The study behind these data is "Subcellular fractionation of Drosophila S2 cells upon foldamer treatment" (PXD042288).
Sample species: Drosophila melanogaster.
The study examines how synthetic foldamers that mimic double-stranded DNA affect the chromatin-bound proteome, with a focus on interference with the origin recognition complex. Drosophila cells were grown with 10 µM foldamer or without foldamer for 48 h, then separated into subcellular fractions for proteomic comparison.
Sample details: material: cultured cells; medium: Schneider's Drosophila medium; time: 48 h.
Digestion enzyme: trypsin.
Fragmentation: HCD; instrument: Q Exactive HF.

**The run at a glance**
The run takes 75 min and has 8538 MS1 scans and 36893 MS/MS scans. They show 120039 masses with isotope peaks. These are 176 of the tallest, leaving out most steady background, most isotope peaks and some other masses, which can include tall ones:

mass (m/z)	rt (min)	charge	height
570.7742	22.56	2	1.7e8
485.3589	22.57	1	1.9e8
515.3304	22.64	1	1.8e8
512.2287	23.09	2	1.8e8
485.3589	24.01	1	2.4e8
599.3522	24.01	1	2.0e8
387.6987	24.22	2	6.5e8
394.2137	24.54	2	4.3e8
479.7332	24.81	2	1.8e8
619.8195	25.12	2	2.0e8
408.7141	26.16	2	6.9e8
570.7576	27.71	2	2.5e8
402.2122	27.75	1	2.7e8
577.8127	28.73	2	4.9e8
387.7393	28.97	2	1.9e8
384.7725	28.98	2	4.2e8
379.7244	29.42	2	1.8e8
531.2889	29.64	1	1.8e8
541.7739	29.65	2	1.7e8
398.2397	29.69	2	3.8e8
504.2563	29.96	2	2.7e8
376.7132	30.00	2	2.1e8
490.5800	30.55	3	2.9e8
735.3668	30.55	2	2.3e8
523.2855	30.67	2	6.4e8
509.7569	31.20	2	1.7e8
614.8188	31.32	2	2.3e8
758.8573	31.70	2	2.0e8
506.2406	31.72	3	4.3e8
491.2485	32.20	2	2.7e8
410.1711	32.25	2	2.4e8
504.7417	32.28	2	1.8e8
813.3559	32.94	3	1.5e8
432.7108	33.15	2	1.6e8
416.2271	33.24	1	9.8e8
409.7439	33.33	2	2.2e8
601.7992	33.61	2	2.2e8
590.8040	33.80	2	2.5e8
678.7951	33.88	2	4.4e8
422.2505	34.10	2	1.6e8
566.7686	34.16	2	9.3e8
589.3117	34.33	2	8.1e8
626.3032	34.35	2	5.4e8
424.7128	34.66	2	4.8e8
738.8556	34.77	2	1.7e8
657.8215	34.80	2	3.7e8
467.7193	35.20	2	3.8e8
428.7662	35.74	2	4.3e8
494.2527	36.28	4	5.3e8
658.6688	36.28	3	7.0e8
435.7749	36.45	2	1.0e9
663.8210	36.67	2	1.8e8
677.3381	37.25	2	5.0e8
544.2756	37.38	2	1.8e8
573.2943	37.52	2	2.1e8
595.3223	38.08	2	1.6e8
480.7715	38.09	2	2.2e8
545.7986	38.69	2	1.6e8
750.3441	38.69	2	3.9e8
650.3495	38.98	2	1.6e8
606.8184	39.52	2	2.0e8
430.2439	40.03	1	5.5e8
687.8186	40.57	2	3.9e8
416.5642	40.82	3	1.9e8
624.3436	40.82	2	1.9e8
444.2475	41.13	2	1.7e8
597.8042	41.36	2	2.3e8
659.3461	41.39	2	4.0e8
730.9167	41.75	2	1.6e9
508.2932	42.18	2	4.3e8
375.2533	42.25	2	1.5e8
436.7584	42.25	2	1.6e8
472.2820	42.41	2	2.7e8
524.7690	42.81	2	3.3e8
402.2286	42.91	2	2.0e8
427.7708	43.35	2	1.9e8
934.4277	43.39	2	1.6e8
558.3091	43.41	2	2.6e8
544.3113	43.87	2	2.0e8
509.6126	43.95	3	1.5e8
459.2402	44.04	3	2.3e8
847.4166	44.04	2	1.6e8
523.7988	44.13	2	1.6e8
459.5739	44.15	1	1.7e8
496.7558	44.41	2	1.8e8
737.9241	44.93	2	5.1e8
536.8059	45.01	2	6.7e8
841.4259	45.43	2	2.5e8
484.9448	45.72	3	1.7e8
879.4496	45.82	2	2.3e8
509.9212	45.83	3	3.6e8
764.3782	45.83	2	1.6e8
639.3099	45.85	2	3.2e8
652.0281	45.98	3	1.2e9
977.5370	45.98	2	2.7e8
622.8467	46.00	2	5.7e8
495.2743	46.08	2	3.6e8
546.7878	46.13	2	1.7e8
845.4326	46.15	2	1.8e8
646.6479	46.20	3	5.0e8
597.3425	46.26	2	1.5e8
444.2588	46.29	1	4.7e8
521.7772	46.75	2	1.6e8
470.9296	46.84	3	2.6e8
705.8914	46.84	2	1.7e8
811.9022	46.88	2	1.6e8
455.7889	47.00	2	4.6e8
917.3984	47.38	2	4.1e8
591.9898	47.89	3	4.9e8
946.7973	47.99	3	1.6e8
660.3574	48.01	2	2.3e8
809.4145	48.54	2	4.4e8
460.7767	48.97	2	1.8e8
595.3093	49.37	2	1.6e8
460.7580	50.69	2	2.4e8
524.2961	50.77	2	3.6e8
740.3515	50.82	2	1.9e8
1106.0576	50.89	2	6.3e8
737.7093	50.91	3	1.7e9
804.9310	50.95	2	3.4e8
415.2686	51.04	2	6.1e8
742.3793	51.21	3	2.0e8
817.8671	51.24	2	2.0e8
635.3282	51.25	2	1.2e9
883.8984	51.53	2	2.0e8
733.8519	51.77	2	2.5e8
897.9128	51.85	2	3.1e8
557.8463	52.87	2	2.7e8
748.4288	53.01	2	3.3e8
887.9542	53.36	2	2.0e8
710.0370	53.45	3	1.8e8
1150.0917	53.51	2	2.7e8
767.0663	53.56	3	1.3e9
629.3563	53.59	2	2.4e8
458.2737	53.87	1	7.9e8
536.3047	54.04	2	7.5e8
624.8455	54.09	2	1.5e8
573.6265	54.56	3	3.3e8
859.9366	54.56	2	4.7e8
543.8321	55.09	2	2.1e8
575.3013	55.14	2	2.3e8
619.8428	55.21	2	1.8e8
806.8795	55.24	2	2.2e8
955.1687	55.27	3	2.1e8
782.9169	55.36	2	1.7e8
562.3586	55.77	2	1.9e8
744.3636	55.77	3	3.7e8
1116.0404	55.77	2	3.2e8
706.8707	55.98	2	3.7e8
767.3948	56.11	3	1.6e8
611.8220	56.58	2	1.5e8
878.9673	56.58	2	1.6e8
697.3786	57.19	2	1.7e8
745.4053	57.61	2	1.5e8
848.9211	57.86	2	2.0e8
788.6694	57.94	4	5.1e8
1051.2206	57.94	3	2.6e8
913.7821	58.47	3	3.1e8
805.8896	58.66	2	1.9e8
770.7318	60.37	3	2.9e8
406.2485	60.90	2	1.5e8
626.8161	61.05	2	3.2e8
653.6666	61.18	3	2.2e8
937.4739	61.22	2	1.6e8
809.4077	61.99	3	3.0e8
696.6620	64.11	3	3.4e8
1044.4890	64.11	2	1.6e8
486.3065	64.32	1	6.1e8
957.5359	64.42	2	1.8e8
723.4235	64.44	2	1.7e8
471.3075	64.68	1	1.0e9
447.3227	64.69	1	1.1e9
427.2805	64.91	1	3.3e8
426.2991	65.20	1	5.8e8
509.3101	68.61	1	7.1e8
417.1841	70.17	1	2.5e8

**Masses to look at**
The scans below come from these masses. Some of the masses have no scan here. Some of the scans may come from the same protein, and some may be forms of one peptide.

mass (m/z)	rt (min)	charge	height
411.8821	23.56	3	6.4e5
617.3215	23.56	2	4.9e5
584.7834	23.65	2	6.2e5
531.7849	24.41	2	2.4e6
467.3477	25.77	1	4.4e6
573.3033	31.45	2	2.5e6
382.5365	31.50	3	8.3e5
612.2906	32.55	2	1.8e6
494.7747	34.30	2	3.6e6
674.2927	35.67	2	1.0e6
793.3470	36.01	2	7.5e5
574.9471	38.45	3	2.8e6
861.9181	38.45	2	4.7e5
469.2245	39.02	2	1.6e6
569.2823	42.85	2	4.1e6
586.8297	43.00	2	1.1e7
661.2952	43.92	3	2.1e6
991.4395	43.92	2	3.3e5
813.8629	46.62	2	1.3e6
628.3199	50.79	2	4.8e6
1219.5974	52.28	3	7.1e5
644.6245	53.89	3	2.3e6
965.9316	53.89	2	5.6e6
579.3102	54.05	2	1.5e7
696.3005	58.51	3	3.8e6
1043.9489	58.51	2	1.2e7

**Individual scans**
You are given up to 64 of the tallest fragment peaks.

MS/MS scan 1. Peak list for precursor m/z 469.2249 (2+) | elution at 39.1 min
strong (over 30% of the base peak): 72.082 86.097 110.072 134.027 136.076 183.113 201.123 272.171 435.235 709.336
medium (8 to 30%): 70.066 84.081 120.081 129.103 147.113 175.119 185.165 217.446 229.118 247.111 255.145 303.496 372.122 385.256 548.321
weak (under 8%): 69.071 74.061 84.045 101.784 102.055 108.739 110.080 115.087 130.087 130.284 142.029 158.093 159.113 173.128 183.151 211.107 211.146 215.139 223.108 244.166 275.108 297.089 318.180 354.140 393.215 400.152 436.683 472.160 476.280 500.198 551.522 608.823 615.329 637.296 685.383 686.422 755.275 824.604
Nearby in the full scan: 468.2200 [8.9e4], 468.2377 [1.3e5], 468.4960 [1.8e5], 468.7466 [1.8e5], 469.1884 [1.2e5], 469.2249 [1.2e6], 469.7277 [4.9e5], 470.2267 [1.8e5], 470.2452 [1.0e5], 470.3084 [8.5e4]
Peak assignments: Imm-P = 70.066 | Imm-V = 72.082 | Imm-E-H2O = 84.045 | Imm-L/I = 86.097 | a1+ = 102.055 | Imm-Y = 136.076 | y1-NH3+ = 158.093 | y1+ = 175.119 | a2+ = 201.123 | b2-H2O+ = 211.107 | b2+ = 229.118 | int C[+58.0055]L-CO = 247.111 | y2-NH3+ = 255.145 | y2+ = 272.171 | int C[+58.0055]L = 275.108 | b3-H2O+ = 372.122 | y3+ = 435.235 | y4+ = 548.321 | y5+ = 709.336
Call: EVC[+58.0055]LYPR
Certainty: 90%
From: Asparagine--tRNA ligase, cytoplasmic (AsnRS, Q9V434)

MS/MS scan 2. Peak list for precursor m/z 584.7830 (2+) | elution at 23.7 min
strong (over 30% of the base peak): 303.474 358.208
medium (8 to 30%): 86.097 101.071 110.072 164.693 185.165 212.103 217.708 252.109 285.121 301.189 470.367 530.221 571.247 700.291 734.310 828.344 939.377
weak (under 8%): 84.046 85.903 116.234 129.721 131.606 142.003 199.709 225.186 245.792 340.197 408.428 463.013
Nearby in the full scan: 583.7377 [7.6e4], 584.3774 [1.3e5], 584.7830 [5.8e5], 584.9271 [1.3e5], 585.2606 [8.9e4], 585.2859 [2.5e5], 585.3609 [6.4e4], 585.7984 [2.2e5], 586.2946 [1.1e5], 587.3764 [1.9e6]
Peak assignments: Imm-E-H2O = 84.046 | Imm-L/I = 86.097 | Imm-Q = 101.071 | Imm-H = 110.072 | a2+ = 185.165 | y2+ = 285.121 | y5+ = 571.247 | y6+ = 700.291 | y7+ = 828.344 | y8-NH3+ = 939.377
Call: LVQQESQAHE
Certainty: 90%
From: GH09623p (Dmel\CG6330, Q9VBA0)

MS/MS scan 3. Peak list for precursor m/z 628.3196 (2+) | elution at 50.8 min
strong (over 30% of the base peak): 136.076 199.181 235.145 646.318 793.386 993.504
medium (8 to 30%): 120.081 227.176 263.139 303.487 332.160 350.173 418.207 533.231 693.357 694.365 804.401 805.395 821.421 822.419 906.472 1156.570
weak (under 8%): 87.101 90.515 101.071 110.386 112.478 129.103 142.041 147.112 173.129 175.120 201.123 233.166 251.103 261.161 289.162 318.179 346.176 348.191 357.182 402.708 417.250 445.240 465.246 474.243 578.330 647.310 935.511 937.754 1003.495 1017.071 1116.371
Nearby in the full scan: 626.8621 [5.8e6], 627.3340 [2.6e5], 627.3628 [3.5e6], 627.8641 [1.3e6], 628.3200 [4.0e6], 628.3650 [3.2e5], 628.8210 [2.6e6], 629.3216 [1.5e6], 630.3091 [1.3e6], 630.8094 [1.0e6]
Peak assignments: Imm-F = 120.081 | Imm-Y = 136.076 | int SL-CO = 173.129 | y1+ = 175.120 | int SL = 201.123 | int LF-CO = 233.166 | a2+ = 235.145 | int YS = 251.103 | int LF = 261.161 | b2+ = 263.139 | y2+ = 289.162 | b3-H2O+ = 332.160 | int SLF = 348.191 | b3+ = 350.173 | y3+ = 418.207 | b4-H2O+ = 445.240 | y4+ = 533.231 | y5+ = 646.318 | y6+ = 793.386 | y7+ = 906.472 | y8+ = 993.504 | y9+ = 1156.570
Call: VYSLFLDENR
Certainty: 99%
From: RuvB-like helicase 2 (rept, Q9V3K3)

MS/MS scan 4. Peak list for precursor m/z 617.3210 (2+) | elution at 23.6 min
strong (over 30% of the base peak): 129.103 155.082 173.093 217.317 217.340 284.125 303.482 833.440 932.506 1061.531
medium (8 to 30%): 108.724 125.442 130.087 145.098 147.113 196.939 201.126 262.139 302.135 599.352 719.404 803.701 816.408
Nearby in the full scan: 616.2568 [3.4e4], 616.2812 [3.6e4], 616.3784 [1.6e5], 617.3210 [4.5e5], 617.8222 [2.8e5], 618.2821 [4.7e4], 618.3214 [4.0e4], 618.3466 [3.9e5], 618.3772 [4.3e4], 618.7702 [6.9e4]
Peak assignments: y1-H2O+ = 129.103 | y1-NH3+ = 130.087 | a2+ = 145.098 | y1+ = 147.113 | b2-H2O+ = 155.082 | b2+ = 173.093 | b3-H2O+ = 284.125 | b3+ = 302.135 | y6+ = 719.404 | y7-NH3+ = 816.408 | y7+ = 833.440 | y8+ = 932.506 | y9+ = 1061.531
Call: ATEVNTEDVKK
Certainty: 99%
From: RuvB-like helicase 2 (rept, Q9V3K3)

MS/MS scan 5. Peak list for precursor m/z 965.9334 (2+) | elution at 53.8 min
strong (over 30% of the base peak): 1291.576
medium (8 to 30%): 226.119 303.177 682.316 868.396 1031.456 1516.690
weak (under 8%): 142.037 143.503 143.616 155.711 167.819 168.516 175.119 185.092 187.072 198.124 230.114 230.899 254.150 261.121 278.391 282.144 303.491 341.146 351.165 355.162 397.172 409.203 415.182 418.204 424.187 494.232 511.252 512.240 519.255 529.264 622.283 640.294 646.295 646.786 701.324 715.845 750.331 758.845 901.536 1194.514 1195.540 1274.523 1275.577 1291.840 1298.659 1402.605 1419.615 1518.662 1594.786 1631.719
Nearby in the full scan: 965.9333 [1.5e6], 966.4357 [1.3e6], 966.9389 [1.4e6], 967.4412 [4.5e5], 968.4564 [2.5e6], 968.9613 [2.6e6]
Peak assignments: y1+ = 175.119 | b2+ = 187.072 | int PQ-CO = 198.124 | int PQ = 226.119 | int PY = 261.121 | b3-H2O+ = 282.144 | y2+ = 303.177 | int DPQ = 341.146 | b4-H2O+ = 397.172 | b4+ = 415.182 | y3+ = 418.204 | int PYY = 424.187 | b5+ = 512.240 | y4+ = 519.255 | b6-H2O+ = 622.283 | b6+ = 640.294 | y9++ = 646.295 | y5+ = 682.316 | y10-H2O++ = 701.324 | y11-NH3++ = 750.331 | y11++ = 758.845 | y6+ = 868.396 | y7+ = 1031.456 | y8+ = 1194.514 | y9+ = 1291.576 | y10-NH3+ = 1402.605 | y11+ = 1516.690 | y12+ = 1631.719
Call: EGIDPQPYYWYTDQR
Certainty: 99%
From: Asparagine--tRNA ligase, cytoplasmic (AsnRS, Q9V434)

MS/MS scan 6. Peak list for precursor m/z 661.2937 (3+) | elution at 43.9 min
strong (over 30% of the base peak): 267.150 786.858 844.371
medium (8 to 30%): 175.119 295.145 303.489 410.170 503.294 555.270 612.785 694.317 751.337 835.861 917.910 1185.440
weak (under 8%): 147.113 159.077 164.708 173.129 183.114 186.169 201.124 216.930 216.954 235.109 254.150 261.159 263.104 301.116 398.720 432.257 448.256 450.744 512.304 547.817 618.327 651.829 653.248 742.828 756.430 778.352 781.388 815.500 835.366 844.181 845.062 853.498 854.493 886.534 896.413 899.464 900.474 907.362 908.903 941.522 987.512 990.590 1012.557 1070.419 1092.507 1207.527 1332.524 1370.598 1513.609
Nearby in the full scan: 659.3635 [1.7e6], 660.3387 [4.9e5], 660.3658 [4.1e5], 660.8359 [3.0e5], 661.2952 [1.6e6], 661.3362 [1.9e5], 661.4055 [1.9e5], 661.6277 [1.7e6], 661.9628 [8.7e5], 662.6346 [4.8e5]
Peak assignments: int AS = 159.077 | y1+ = 175.119 | int FD-CO = 235.109 | int FD = 263.104 | a2+ = 267.150 | b2+ = 295.145 | int DAN = 301.116 | b3+ = 410.170 | y4+ = 432.257 | y5+ = 503.294 | y10++ = 555.270 | y11++ = 612.785 | y6+ = 618.327 | y12++ = 694.317 | y13-NH3++ = 742.828 | y13++ = 751.337 | y7+ = 781.388 | y14++ = 786.858 | y15-H2O++ = 835.366 | y15-NH3++ = 835.861 | y15++ = 844.371 | y8+ = 896.413 | y16-H2O++ = 908.903 | y16++ = 917.910 | y10-NH3+ = 1092.507 | y11-NH3+ = 1207.527 | y12-NH3+ = 1370.598
Call: FFDANYDGRDYDASAVR
Certainty: 99%
From: MIP15933p (Eb1-RA, D3DMK3)

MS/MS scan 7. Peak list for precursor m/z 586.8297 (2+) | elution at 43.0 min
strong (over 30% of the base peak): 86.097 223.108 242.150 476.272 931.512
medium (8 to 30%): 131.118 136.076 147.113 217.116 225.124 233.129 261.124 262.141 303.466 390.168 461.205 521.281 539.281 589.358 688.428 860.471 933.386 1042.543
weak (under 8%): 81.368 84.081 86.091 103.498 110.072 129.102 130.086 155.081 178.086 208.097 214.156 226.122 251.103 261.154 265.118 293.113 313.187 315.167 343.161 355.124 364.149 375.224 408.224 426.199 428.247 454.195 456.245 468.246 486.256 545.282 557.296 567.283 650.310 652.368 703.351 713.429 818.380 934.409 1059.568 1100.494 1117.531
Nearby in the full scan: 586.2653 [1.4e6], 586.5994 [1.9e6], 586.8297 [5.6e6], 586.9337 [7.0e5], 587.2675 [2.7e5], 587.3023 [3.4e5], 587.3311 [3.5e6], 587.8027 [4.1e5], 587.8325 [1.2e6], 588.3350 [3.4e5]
Peak assignments: Imm-K-NH3 = 84.081 | Imm-L/I = 86.097 | y1-H2O+ = 129.102 | y1-NH3+ = 130.086 | y1+ = 147.113 | a2+ = 214.156 | b2-NH3+ = 225.124 | b2+ = 242.150 | y2+ = 262.141 | b3+ = 313.187 | int AGDV = 343.161 | y3+ = 375.224 | y4+ = 476.272 | y10-H2O++ = 521.281 | b6-NH3+ = 567.283 | y5+ = 589.358 | y6+ = 688.428 | y8+ = 860.471 | y9+ = 931.512 | y10-NH3+ = 1042.543 | y10+ = 1059.568
Call: IQAGDVITIDK
Certainty: 99%
From: RuvB-like helicase 2 (rept, Q9V3K3)

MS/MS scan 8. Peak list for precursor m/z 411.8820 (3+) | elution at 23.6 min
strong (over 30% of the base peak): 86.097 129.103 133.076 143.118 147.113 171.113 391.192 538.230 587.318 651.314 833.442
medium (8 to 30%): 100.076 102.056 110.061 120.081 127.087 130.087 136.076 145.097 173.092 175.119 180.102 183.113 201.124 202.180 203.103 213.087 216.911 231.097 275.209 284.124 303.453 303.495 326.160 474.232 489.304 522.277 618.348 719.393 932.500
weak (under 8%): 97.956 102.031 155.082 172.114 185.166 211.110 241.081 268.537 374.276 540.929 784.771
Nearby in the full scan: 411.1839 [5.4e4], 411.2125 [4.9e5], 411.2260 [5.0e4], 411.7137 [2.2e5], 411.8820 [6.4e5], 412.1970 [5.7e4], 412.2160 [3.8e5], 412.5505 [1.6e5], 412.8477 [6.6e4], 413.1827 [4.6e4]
The same neutral mass as scan 4, at another charge and at about the same time. Shared peaks include that scan's b2+, y1+, y6+, y7+ and y8+.
Peak assignments: Imm-E = 102.056 | y1-H2O+ = 129.103 | y1-NH3+ = 130.087 | a2+ = 145.097 | y1+ = 147.113 | b2-H2O+ = 155.082 | b2+ = 173.092 | y2+ = 275.209 | b3-H2O+ = 284.124 | y3+ = 374.276 | y4+ = 489.304 | y9-H2O++ = 522.277 | y5+ = 618.348 | y6+ = 719.393 | y7+ = 833.442 | y8+ = 932.500
Call: ATEVNTEDVKK
Certainty: 99%
From: RuvB-like helicase 2 (rept, Q9V3K3)

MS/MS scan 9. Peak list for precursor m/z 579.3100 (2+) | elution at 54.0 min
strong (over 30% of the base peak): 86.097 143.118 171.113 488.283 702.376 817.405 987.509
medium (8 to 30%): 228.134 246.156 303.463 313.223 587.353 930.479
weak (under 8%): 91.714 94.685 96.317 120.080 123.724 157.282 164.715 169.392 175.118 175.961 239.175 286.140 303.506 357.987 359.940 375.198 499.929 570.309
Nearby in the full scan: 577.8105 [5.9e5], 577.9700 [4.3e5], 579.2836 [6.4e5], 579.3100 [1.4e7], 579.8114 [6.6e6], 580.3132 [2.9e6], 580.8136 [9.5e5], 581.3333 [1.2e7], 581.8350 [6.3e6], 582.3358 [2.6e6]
Peak assignments: Imm-L/I = 86.097 | a2+ = 143.118 | b2+ = 171.113 | y1+ = 175.118 | b3+ = 228.134 | y2+ = 246.156 | int GLD = 286.140 | y3+ = 375.198 | y4+ = 488.283 | prec-H2O++ = 570.309 | y5+ = 587.353 | y6+ = 702.376 | y7+ = 817.405 | y8+ = 930.479 | y9+ = 987.509
Call: GLGLDDVLEAR
Certainty: 99%
From: RuvB-like helicase 2 (rept, Q9V3K3)

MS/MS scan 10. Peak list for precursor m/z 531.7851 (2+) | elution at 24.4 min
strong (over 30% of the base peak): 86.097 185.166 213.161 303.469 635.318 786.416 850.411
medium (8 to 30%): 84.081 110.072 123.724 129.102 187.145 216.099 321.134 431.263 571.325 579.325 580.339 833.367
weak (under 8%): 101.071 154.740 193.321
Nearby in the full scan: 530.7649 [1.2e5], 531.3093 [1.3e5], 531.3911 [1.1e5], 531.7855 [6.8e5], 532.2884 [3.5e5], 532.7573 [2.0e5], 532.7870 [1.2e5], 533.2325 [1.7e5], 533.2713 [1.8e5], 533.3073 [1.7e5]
Peak assignments: Imm-K-NH3 = 84.081 | Imm-L/I = 86.097 | Imm-Q = 101.071 | y1-H2O+ = 129.102 | a2+ = 185.166 | b2+ = 213.161 | int SQ = 216.099 | y4+ = 431.263 | y6+ = 635.318 | y8-CH4SO+ = 786.416 | y8-NH3+ = 833.367 | y8+ = 850.411
Call: LVSQGM[+15.9949]VGQK
Certainty: 90%
From: RuvB-like helicase 2 (rept, Q9V3K3)

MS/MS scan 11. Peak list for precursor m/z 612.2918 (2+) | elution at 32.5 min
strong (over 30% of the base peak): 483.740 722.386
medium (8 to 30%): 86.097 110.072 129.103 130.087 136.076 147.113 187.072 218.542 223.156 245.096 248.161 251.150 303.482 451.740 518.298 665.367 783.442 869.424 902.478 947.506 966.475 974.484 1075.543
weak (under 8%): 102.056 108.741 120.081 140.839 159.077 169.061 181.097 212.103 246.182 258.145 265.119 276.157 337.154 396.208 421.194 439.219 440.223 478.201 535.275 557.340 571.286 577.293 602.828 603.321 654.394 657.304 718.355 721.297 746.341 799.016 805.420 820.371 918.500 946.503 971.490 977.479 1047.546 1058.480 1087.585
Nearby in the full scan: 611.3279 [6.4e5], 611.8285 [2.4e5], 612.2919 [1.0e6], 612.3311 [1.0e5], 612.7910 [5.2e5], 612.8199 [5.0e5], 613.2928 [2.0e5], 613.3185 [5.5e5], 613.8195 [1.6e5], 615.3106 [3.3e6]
Peak assignments: a1+ = 102.056 | Imm-F = 120.081 | y1-H2O+ = 129.103 | y1-NH3+ = 130.087 | y1+ = 147.113 | a2+ = 159.077 | b2-H2O+ = 169.061 | b2+ = 187.072 | int PM[+15.9949] = 245.096 | y2+ = 246.182 | b4-H2O+ = 337.154 | y10-CH4SO++ = 451.740 | y10++ = 483.740 | y6+ = 518.298 | y7+ = 665.367 | y8+ = 722.386 | y9-CH4SO+ = 805.420 | y9+ = 869.424 | y10-CH4SO+ = 902.478 | y10+ = 966.475
Call: EGAPM[+15.9949]GFGSGAVK
Certainty: 99%
From: MIP15933p (Eb1-RA, D3DMK3)

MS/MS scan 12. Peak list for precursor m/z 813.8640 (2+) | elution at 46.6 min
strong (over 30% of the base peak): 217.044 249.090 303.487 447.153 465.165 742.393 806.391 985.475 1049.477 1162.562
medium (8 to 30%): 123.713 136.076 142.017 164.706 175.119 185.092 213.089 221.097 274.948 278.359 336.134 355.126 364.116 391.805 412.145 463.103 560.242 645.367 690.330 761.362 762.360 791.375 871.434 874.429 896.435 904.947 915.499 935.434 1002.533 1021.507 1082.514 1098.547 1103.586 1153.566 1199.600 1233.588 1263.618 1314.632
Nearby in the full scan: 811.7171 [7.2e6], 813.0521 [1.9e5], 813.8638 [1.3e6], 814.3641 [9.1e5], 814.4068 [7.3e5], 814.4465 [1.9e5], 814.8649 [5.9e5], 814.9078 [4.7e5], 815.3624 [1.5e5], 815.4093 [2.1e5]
Peak assignments: y1+ = 175.119 | b2-CH4SO+ = 185.092 | a2+ = 221.097 | b2+ = 249.090 | y2+ = 336.134 | b3+ = 364.116 | b4-H2O+ = 447.153 | b4+ = 465.165 | b5-H2O+ = 560.242 | y6-CH4SO+ = 742.393 | y6+ = 806.391 | y7-CH4SO+ = 871.434 | y7+ = 935.434 | y8-CH4SO+ = 985.475 | y8+ = 1049.477 | y9+ = 1162.562 | y10+ = 1263.618 | y11-CH4SO+ = 1314.632
Call: M[+15.9949]TDTINEPIM[+15.9949]LC[+58.0055]R
Certainty: 90%
From: Asparagine--tRNA ligase, cytoplasmic (AsnRS, Q9V434)

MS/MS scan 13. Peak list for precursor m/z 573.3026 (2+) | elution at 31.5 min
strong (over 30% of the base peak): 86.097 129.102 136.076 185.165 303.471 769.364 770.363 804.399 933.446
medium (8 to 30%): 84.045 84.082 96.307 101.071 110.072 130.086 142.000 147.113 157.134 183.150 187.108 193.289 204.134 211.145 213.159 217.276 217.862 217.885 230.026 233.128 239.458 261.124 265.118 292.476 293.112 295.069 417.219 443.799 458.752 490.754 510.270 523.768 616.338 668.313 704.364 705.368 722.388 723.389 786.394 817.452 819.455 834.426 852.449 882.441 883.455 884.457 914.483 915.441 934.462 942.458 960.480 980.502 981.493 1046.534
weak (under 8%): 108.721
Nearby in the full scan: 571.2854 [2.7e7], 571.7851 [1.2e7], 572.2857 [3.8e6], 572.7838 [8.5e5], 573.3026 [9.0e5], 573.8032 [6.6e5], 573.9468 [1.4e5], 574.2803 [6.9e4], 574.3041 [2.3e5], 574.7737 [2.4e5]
Peak assignments: Imm-E-H2O = 84.045 | Imm-K-NH3 = 84.082 | Imm-L/I = 86.097 | y1-H2O+ = 129.102 | y1-NH3+ = 130.086 | y1+ = 147.113 | a2+ = 185.165 | y2-NH3+ = 187.108 | y2+ = 204.134 | b2+ = 213.159 | b4-H2O+ = 510.270 | y8++ = 523.768 | y6-H2O+ = 786.394 | y6+ = 804.399 | y7-H2O+ = 915.441 | y7+ = 933.446 | b7+ = 942.458 | b8-H2O+ = 981.493 | y8+ = 1046.534
Call: VLEWREEGK
Certainty: 99%
From: RuvB-like helicase 2 (rept, Q9V3K3)

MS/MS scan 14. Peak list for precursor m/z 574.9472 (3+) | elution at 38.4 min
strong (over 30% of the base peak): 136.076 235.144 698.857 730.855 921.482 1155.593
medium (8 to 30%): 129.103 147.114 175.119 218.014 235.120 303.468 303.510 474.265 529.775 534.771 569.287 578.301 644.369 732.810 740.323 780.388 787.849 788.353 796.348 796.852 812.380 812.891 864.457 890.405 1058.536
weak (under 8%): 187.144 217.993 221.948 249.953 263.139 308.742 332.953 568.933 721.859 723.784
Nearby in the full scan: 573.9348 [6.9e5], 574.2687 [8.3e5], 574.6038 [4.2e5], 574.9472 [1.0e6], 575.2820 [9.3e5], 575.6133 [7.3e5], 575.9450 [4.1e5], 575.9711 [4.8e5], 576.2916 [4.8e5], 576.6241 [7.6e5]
Peak assignments: Imm-Y = 136.076 | y1+ = 175.119 | int PH = 235.120 | a2+ = 235.144 | b2+ = 263.139 | y4+ = 474.265 | y10++ = 529.775 | prec-H2O+++ = 568.933 | y11-H2O++ = 569.287 | y11++ = 578.301 | y6+ = 644.369 | y14-H2O++ = 721.859 | y14++ = 730.855 | y15-CH4SO++ = 780.388 | y15++ = 812.380 | y8+ = 864.457 | y9+ = 921.482 | y10+ = 1058.536 | y11+ = 1155.593
Call: VYGTM[+15.9949]PHGGYGLGLER
Certainty: 99%
From: Asparagine--tRNA ligase, cytoplasmic (AsnRS, Q9V434)

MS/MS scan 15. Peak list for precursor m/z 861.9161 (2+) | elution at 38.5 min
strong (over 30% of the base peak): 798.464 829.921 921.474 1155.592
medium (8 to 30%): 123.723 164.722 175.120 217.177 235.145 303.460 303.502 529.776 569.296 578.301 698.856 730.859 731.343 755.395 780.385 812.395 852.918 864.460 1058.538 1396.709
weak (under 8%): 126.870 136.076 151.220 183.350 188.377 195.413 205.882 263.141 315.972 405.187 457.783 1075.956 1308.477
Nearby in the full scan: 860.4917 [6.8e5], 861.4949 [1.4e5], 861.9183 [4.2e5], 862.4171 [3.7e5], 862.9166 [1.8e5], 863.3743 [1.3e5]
Same neutral mass as scan 14, in a different charge state and at about the same time. Shared peaks include scan 14's y8+, y9+, y10+, y10++, y11+, y11++, y14++ and y15++.
Peak assignments: Imm-Y = 136.076 | y1+ = 175.120 | a2+ = 235.145 | b2+ = 263.141 | y10++ = 529.776 | y11-H2O++ = 569.296 | y11++ = 578.301 | y14-CH4SO++ = 698.856 | y14++ = 730.859 | y15-CH4SO++ = 780.385 | y15++ = 812.395 | prec-CH4SO++ = 829.921 | prec-H2O++ = 852.918 | y8+ = 864.460 | y9+ = 921.474 | y10+ = 1058.538 | y11+ = 1155.592 | y14-CH4SO+ = 1396.709
Call: VYGTM[+15.9949]PHGGYGLGLER
Certainty: 90%
From: Asparagine--tRNA ligase, cytoplasmic (AsnRS, Q9V434)

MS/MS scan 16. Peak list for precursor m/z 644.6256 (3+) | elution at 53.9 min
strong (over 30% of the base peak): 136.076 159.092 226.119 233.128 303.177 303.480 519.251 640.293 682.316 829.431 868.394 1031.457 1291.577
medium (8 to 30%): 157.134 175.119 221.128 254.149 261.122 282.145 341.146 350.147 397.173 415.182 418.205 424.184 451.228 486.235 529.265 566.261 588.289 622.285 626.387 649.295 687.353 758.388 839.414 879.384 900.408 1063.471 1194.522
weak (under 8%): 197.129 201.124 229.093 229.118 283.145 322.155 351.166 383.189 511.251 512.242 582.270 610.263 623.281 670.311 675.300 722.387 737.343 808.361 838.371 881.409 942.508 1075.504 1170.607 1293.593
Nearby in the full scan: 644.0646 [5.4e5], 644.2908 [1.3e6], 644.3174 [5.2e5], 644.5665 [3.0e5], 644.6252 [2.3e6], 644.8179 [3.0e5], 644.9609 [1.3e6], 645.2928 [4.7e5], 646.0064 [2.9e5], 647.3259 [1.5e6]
Peak assignments: Imm-Y = 136.076 | Imm-W = 159.092 | y1+ = 175.119 | int ID-CO = 201.124 | int PQ = 226.119 | int ID = 229.118 | int PY-CO = 233.128 | int PY = 261.122 | b3-H2O+ = 282.145 | y2+ = 303.177 | int YW-CO = 322.155 | int DPQ = 341.146 | int YW = 350.147 | int GIDP = 383.189 | b4-H2O+ = 397.173 | b4+ = 415.182 | y3+ = 418.205 | int PYY = 424.184 | int PQPY = 486.235 | y4+ = 519.251 | y13+++ = 582.270 | int PYYW = 610.263 | b6-H2O+ = 622.285 | b6+ = 640.293 | int PQPYY = 649.295 | y5+ = 682.316 | b7+ = 737.343 | y6+ = 868.394 | b8+ = 900.408 | y7+ = 1031.457 | b9+ = 1063.471 | y8+ = 1194.522 | y9+ = 1291.577
Call: EGIDPQPYYWYTDQR as its M+1 isotope
Certainty: 99%
From: Asparagine--tRNA ligase, cytoplasmic (AsnRS, Q9V434)

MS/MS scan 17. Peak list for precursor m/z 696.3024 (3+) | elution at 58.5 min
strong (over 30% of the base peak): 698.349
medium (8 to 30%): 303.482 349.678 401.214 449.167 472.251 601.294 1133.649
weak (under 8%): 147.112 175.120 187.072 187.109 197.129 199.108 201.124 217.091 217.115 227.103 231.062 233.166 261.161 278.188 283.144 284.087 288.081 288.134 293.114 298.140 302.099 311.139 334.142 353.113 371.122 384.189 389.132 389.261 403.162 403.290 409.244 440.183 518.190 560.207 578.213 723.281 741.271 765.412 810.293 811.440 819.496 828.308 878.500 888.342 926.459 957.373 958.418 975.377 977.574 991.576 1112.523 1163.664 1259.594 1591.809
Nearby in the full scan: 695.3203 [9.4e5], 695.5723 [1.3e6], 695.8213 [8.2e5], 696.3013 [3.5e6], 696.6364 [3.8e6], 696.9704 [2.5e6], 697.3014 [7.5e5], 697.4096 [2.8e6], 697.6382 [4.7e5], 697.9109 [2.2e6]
Peak assignments: y1+ = 175.120 | int GE = 187.072 | int PE-CO = 199.108 | int PE = 227.103 | b2+ = 231.062 | int FY-CO = 283.144 | int GED-H2O = 284.087 | b3+ = 288.081 | int YE = 293.114 | int PEA = 298.140 | int GED = 302.099 | int FY = 311.139 | int EFG = 334.142 | y6++ = 349.678 | b4-H2O+ = 371.122 | y3-NH3+ = 384.189 | b4+ = 389.132 | y3+ = 401.214 | int FYE = 440.183 | int FGED = 449.167 | y4+ = 472.251 | b5-H2O+ = 518.190 | y5+ = 601.294 | y6+ = 698.349 | b7-H2O+ = 810.293 | y7+ = 811.440 | b7+ = 828.308 | y8+ = 926.459 | b8-H2O+ = 957.373 | b8+ = 975.377 | y10+ = 1112.523 | y11+ = 1259.594
Call: DDGTFYEFGEDIPEAPER
Certainty: 99%
From: Asparagine--tRNA ligase, cytoplasmic (AsnRS, Q9V434)

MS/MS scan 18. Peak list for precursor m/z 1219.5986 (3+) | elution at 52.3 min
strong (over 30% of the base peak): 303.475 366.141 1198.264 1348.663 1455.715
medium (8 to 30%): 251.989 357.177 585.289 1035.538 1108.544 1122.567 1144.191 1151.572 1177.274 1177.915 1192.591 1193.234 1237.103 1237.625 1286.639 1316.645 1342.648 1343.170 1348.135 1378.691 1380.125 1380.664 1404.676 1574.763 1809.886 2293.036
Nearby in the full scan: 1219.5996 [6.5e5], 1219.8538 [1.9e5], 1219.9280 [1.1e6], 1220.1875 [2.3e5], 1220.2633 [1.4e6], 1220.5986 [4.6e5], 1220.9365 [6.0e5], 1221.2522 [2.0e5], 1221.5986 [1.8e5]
Peak assignments: none made
Call: not identified

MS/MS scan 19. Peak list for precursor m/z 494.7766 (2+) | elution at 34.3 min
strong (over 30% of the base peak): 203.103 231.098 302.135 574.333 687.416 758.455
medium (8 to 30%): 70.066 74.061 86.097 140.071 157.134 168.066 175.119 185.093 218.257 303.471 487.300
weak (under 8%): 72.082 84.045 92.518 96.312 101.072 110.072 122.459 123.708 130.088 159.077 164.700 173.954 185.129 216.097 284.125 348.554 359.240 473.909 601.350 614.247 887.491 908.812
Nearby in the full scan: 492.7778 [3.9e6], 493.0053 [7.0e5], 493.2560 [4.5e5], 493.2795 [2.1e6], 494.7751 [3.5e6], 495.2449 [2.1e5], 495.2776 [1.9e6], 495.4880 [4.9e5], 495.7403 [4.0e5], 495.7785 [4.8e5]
Peak assignments: a1+ = 74.061 | Imm-E-H2O = 84.045 | Imm-L/I = 86.097 | Imm-Q = 101.072 | int AL-CO = 157.134 | y1+ = 175.119 | int AL = 185.129 | a2+ = 203.103 | int SQ = 216.097 | b2+ = 231.098 | b3-H2O+ = 284.125 | b3+ = 302.135 | y3+ = 359.240 | y4+ = 487.300 | y5+ = 574.333 | y6+ = 687.416 | y7+ = 758.455 | y8+ = 887.491
Call: TEALSQALR
Certainty: 99%
From: RuvB-like helicase 2 (rept, Q9V3K3)

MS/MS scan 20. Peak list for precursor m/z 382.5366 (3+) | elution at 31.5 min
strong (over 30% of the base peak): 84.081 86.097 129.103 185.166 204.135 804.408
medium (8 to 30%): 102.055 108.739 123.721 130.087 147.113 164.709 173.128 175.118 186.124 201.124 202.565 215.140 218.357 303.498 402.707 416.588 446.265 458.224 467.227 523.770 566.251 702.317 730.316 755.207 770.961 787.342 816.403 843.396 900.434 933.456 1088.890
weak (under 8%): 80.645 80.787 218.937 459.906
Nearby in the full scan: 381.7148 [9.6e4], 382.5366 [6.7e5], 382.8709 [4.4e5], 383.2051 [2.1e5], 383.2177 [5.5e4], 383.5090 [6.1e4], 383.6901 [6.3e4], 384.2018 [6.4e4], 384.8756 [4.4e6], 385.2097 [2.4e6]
Same neutral mass as scan 13, at another charge and at about the same time. The peaks in common include scan 13's y1+, y2+, y6+, y7+ and y8++.
Peak assignments: Imm-K-NH3 = 84.081 | Imm-L/I = 86.097 | Imm-E = 102.055 | y1-H2O+ = 129.103 | y1-NH3+ = 130.087 | y1+ = 147.113 | a2+ = 185.166 | y2-H2O+ = 186.124 | y2+ = 204.135 | y6++ = 402.707 | y7-H2O++ = 458.224 | y7++ = 467.227 | y8++ = 523.770 | y6+ = 804.408 | y7+ = 933.456
Call: VLEWREEGK
Certainty: 99%
From: RuvB-like helicase 2 (rept, Q9V3K3)

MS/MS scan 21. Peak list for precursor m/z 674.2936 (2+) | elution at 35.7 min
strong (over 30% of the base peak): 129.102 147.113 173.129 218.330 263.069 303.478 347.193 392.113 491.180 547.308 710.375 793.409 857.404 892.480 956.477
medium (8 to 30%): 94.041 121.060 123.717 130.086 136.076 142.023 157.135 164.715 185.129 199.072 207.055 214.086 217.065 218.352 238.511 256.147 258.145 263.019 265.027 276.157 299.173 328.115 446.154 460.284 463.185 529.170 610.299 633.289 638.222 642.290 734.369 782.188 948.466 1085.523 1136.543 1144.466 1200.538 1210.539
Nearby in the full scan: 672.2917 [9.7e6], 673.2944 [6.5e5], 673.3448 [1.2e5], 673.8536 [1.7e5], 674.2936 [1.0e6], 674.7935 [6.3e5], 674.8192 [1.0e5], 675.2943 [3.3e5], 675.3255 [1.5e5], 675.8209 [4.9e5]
Peak assignments: y1-H2O+ = 129.102 | y1-NH3+ = 130.086 | Imm-Y = 136.076 | y1+ = 147.113 | int IA-CO = 157.135 | int IA = 185.129 | b2-CH4SO+ = 199.072 | y2-H2O+ = 258.145 | b2+ = 263.069 | y2+ = 276.157 | b3-CH4SO+ = 328.115 | y3+ = 347.193 | b3+ = 392.113 | y4+ = 460.284 | a4+ = 463.185 | b4+ = 491.180 | y5+ = 547.308 | b5+ = 638.222 | y6+ = 710.375 | y7-CH4SO+ = 793.409 | y7+ = 857.404 | y8-CH4SO+ = 892.480 | y8+ = 956.477 | y9+ = 1085.523 | y10-CH4SO+ = 1136.543 | y10+ = 1200.538
Call: M[+15.9949]DEVM[+15.9949]YSIAEK
Certainty: 99%
From: Thioredoxin-like protein (Dim1, Q8SZ87)

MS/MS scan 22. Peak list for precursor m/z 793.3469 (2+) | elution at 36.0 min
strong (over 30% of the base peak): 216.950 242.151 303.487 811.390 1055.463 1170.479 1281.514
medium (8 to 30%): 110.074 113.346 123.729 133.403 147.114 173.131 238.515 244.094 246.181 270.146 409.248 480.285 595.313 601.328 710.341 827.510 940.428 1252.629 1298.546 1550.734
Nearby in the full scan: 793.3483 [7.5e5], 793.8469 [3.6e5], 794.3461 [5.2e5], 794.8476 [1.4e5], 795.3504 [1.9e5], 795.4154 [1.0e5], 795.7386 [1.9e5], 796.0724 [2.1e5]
Peak assignments: y1+ = 147.114 | int LQ = 242.151 | int QD = 244.094 | y2+ = 246.181 | b3-H2O+ = 270.146 | y3+ = 409.248 | y4+ = 480.285 | y5+ = 595.313 | y6+ = 710.341 | y7+ = 811.390 | y8+ = 940.428 | y9+ = 1055.463 | y10+ = 1170.479 | y11-NH3+ = 1281.514 | y11+ = 1298.546
Call: SSLQDDETDDAYVK
Certainty: 99%
From: GH09623p (Dmel\CG6330, Q9VBA0)

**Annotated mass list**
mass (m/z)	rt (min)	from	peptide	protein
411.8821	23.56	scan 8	ATEVNTEDVKK	rept
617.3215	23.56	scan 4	ATEVNTEDVKK	rept
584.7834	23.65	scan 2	LVQQESQAHE	GH09623p (Q9VBA0)
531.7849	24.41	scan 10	LVSQGM[+15.9949]VGQK	rept
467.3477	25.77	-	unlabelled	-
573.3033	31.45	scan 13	VLEWREEGK	rept
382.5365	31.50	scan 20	VLEWREEGK	rept
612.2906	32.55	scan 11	EGAPM[+15.9949]GFGSGAVK	Eb1-RA
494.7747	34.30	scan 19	TEALSQALR	rept
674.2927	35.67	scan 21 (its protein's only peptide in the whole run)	M[+15.9949]DEVM[+15.9949]YSIAEK	Dim1 (rests on one peptide)
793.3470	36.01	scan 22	SSLQDDETDDAYVK	GH09623p (Q9VBA0)
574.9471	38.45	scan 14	VYGTM[+15.9949]PHGGYGLGLER	AsnRS
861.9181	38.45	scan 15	VYGTM[+15.9949]PHGGYGLGLER	AsnRS
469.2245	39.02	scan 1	EVC[+58.0055]LYPR	AsnRS
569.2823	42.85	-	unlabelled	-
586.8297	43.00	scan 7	IQAGDVITIDK	rept
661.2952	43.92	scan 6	FFDANYDGRDYDASAVR	Eb1-RA
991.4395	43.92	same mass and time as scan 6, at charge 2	FFDANYDGRDYDASAVR	Eb1-RA
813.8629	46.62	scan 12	M[+15.9949]TDTINEPIM[+15.9949]LC[+58.0055]R	AsnRS
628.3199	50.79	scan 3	VYSLFLDENR	rept
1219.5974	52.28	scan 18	unlabelled	-
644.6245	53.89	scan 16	EGIDPQPYYWYTDQR as its M+1 isotope	AsnRS
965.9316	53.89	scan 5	EGIDPQPYYWYTDQR	AsnRS
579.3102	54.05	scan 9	GLGLDDVLEAR	rept
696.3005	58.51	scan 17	DDGTFYEFGEDIPEAPER	AsnRS
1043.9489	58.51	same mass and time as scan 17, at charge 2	DDGTFYEFGEDIPEAPER	AsnRS

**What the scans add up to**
- Scans 1, 5, 12, 14, 15, 16 and 17: 5 peptides of Asparagine--tRNA ligase, cytoplasmic (AsnRS, Q9V434). These scans cover residues 418-435, 437-449, 502-532 and 545-551 of its 558 residues.
- Scans 2 and 22: 2 peptides of GH09623p (Dmel\CG6330, Q9VBA0). These scans cover residues 23-36 and 359-368 of its 368 residues.
- Scans 3, 4, 7, 8, 9, 10, 13, 19 and 20: 7 peptides of RuvB-like helicase 2 (rept, Q9V3K3). These scans cover residues 26-46, 112-120, 183-193, 276-284 and 414-434 of its 481 residues.
- Scans 6 and 11: 2 peptides of MIP15933p (Eb1-RA, D3DMK3). These scans cover residues 141-170 of its 318 residues.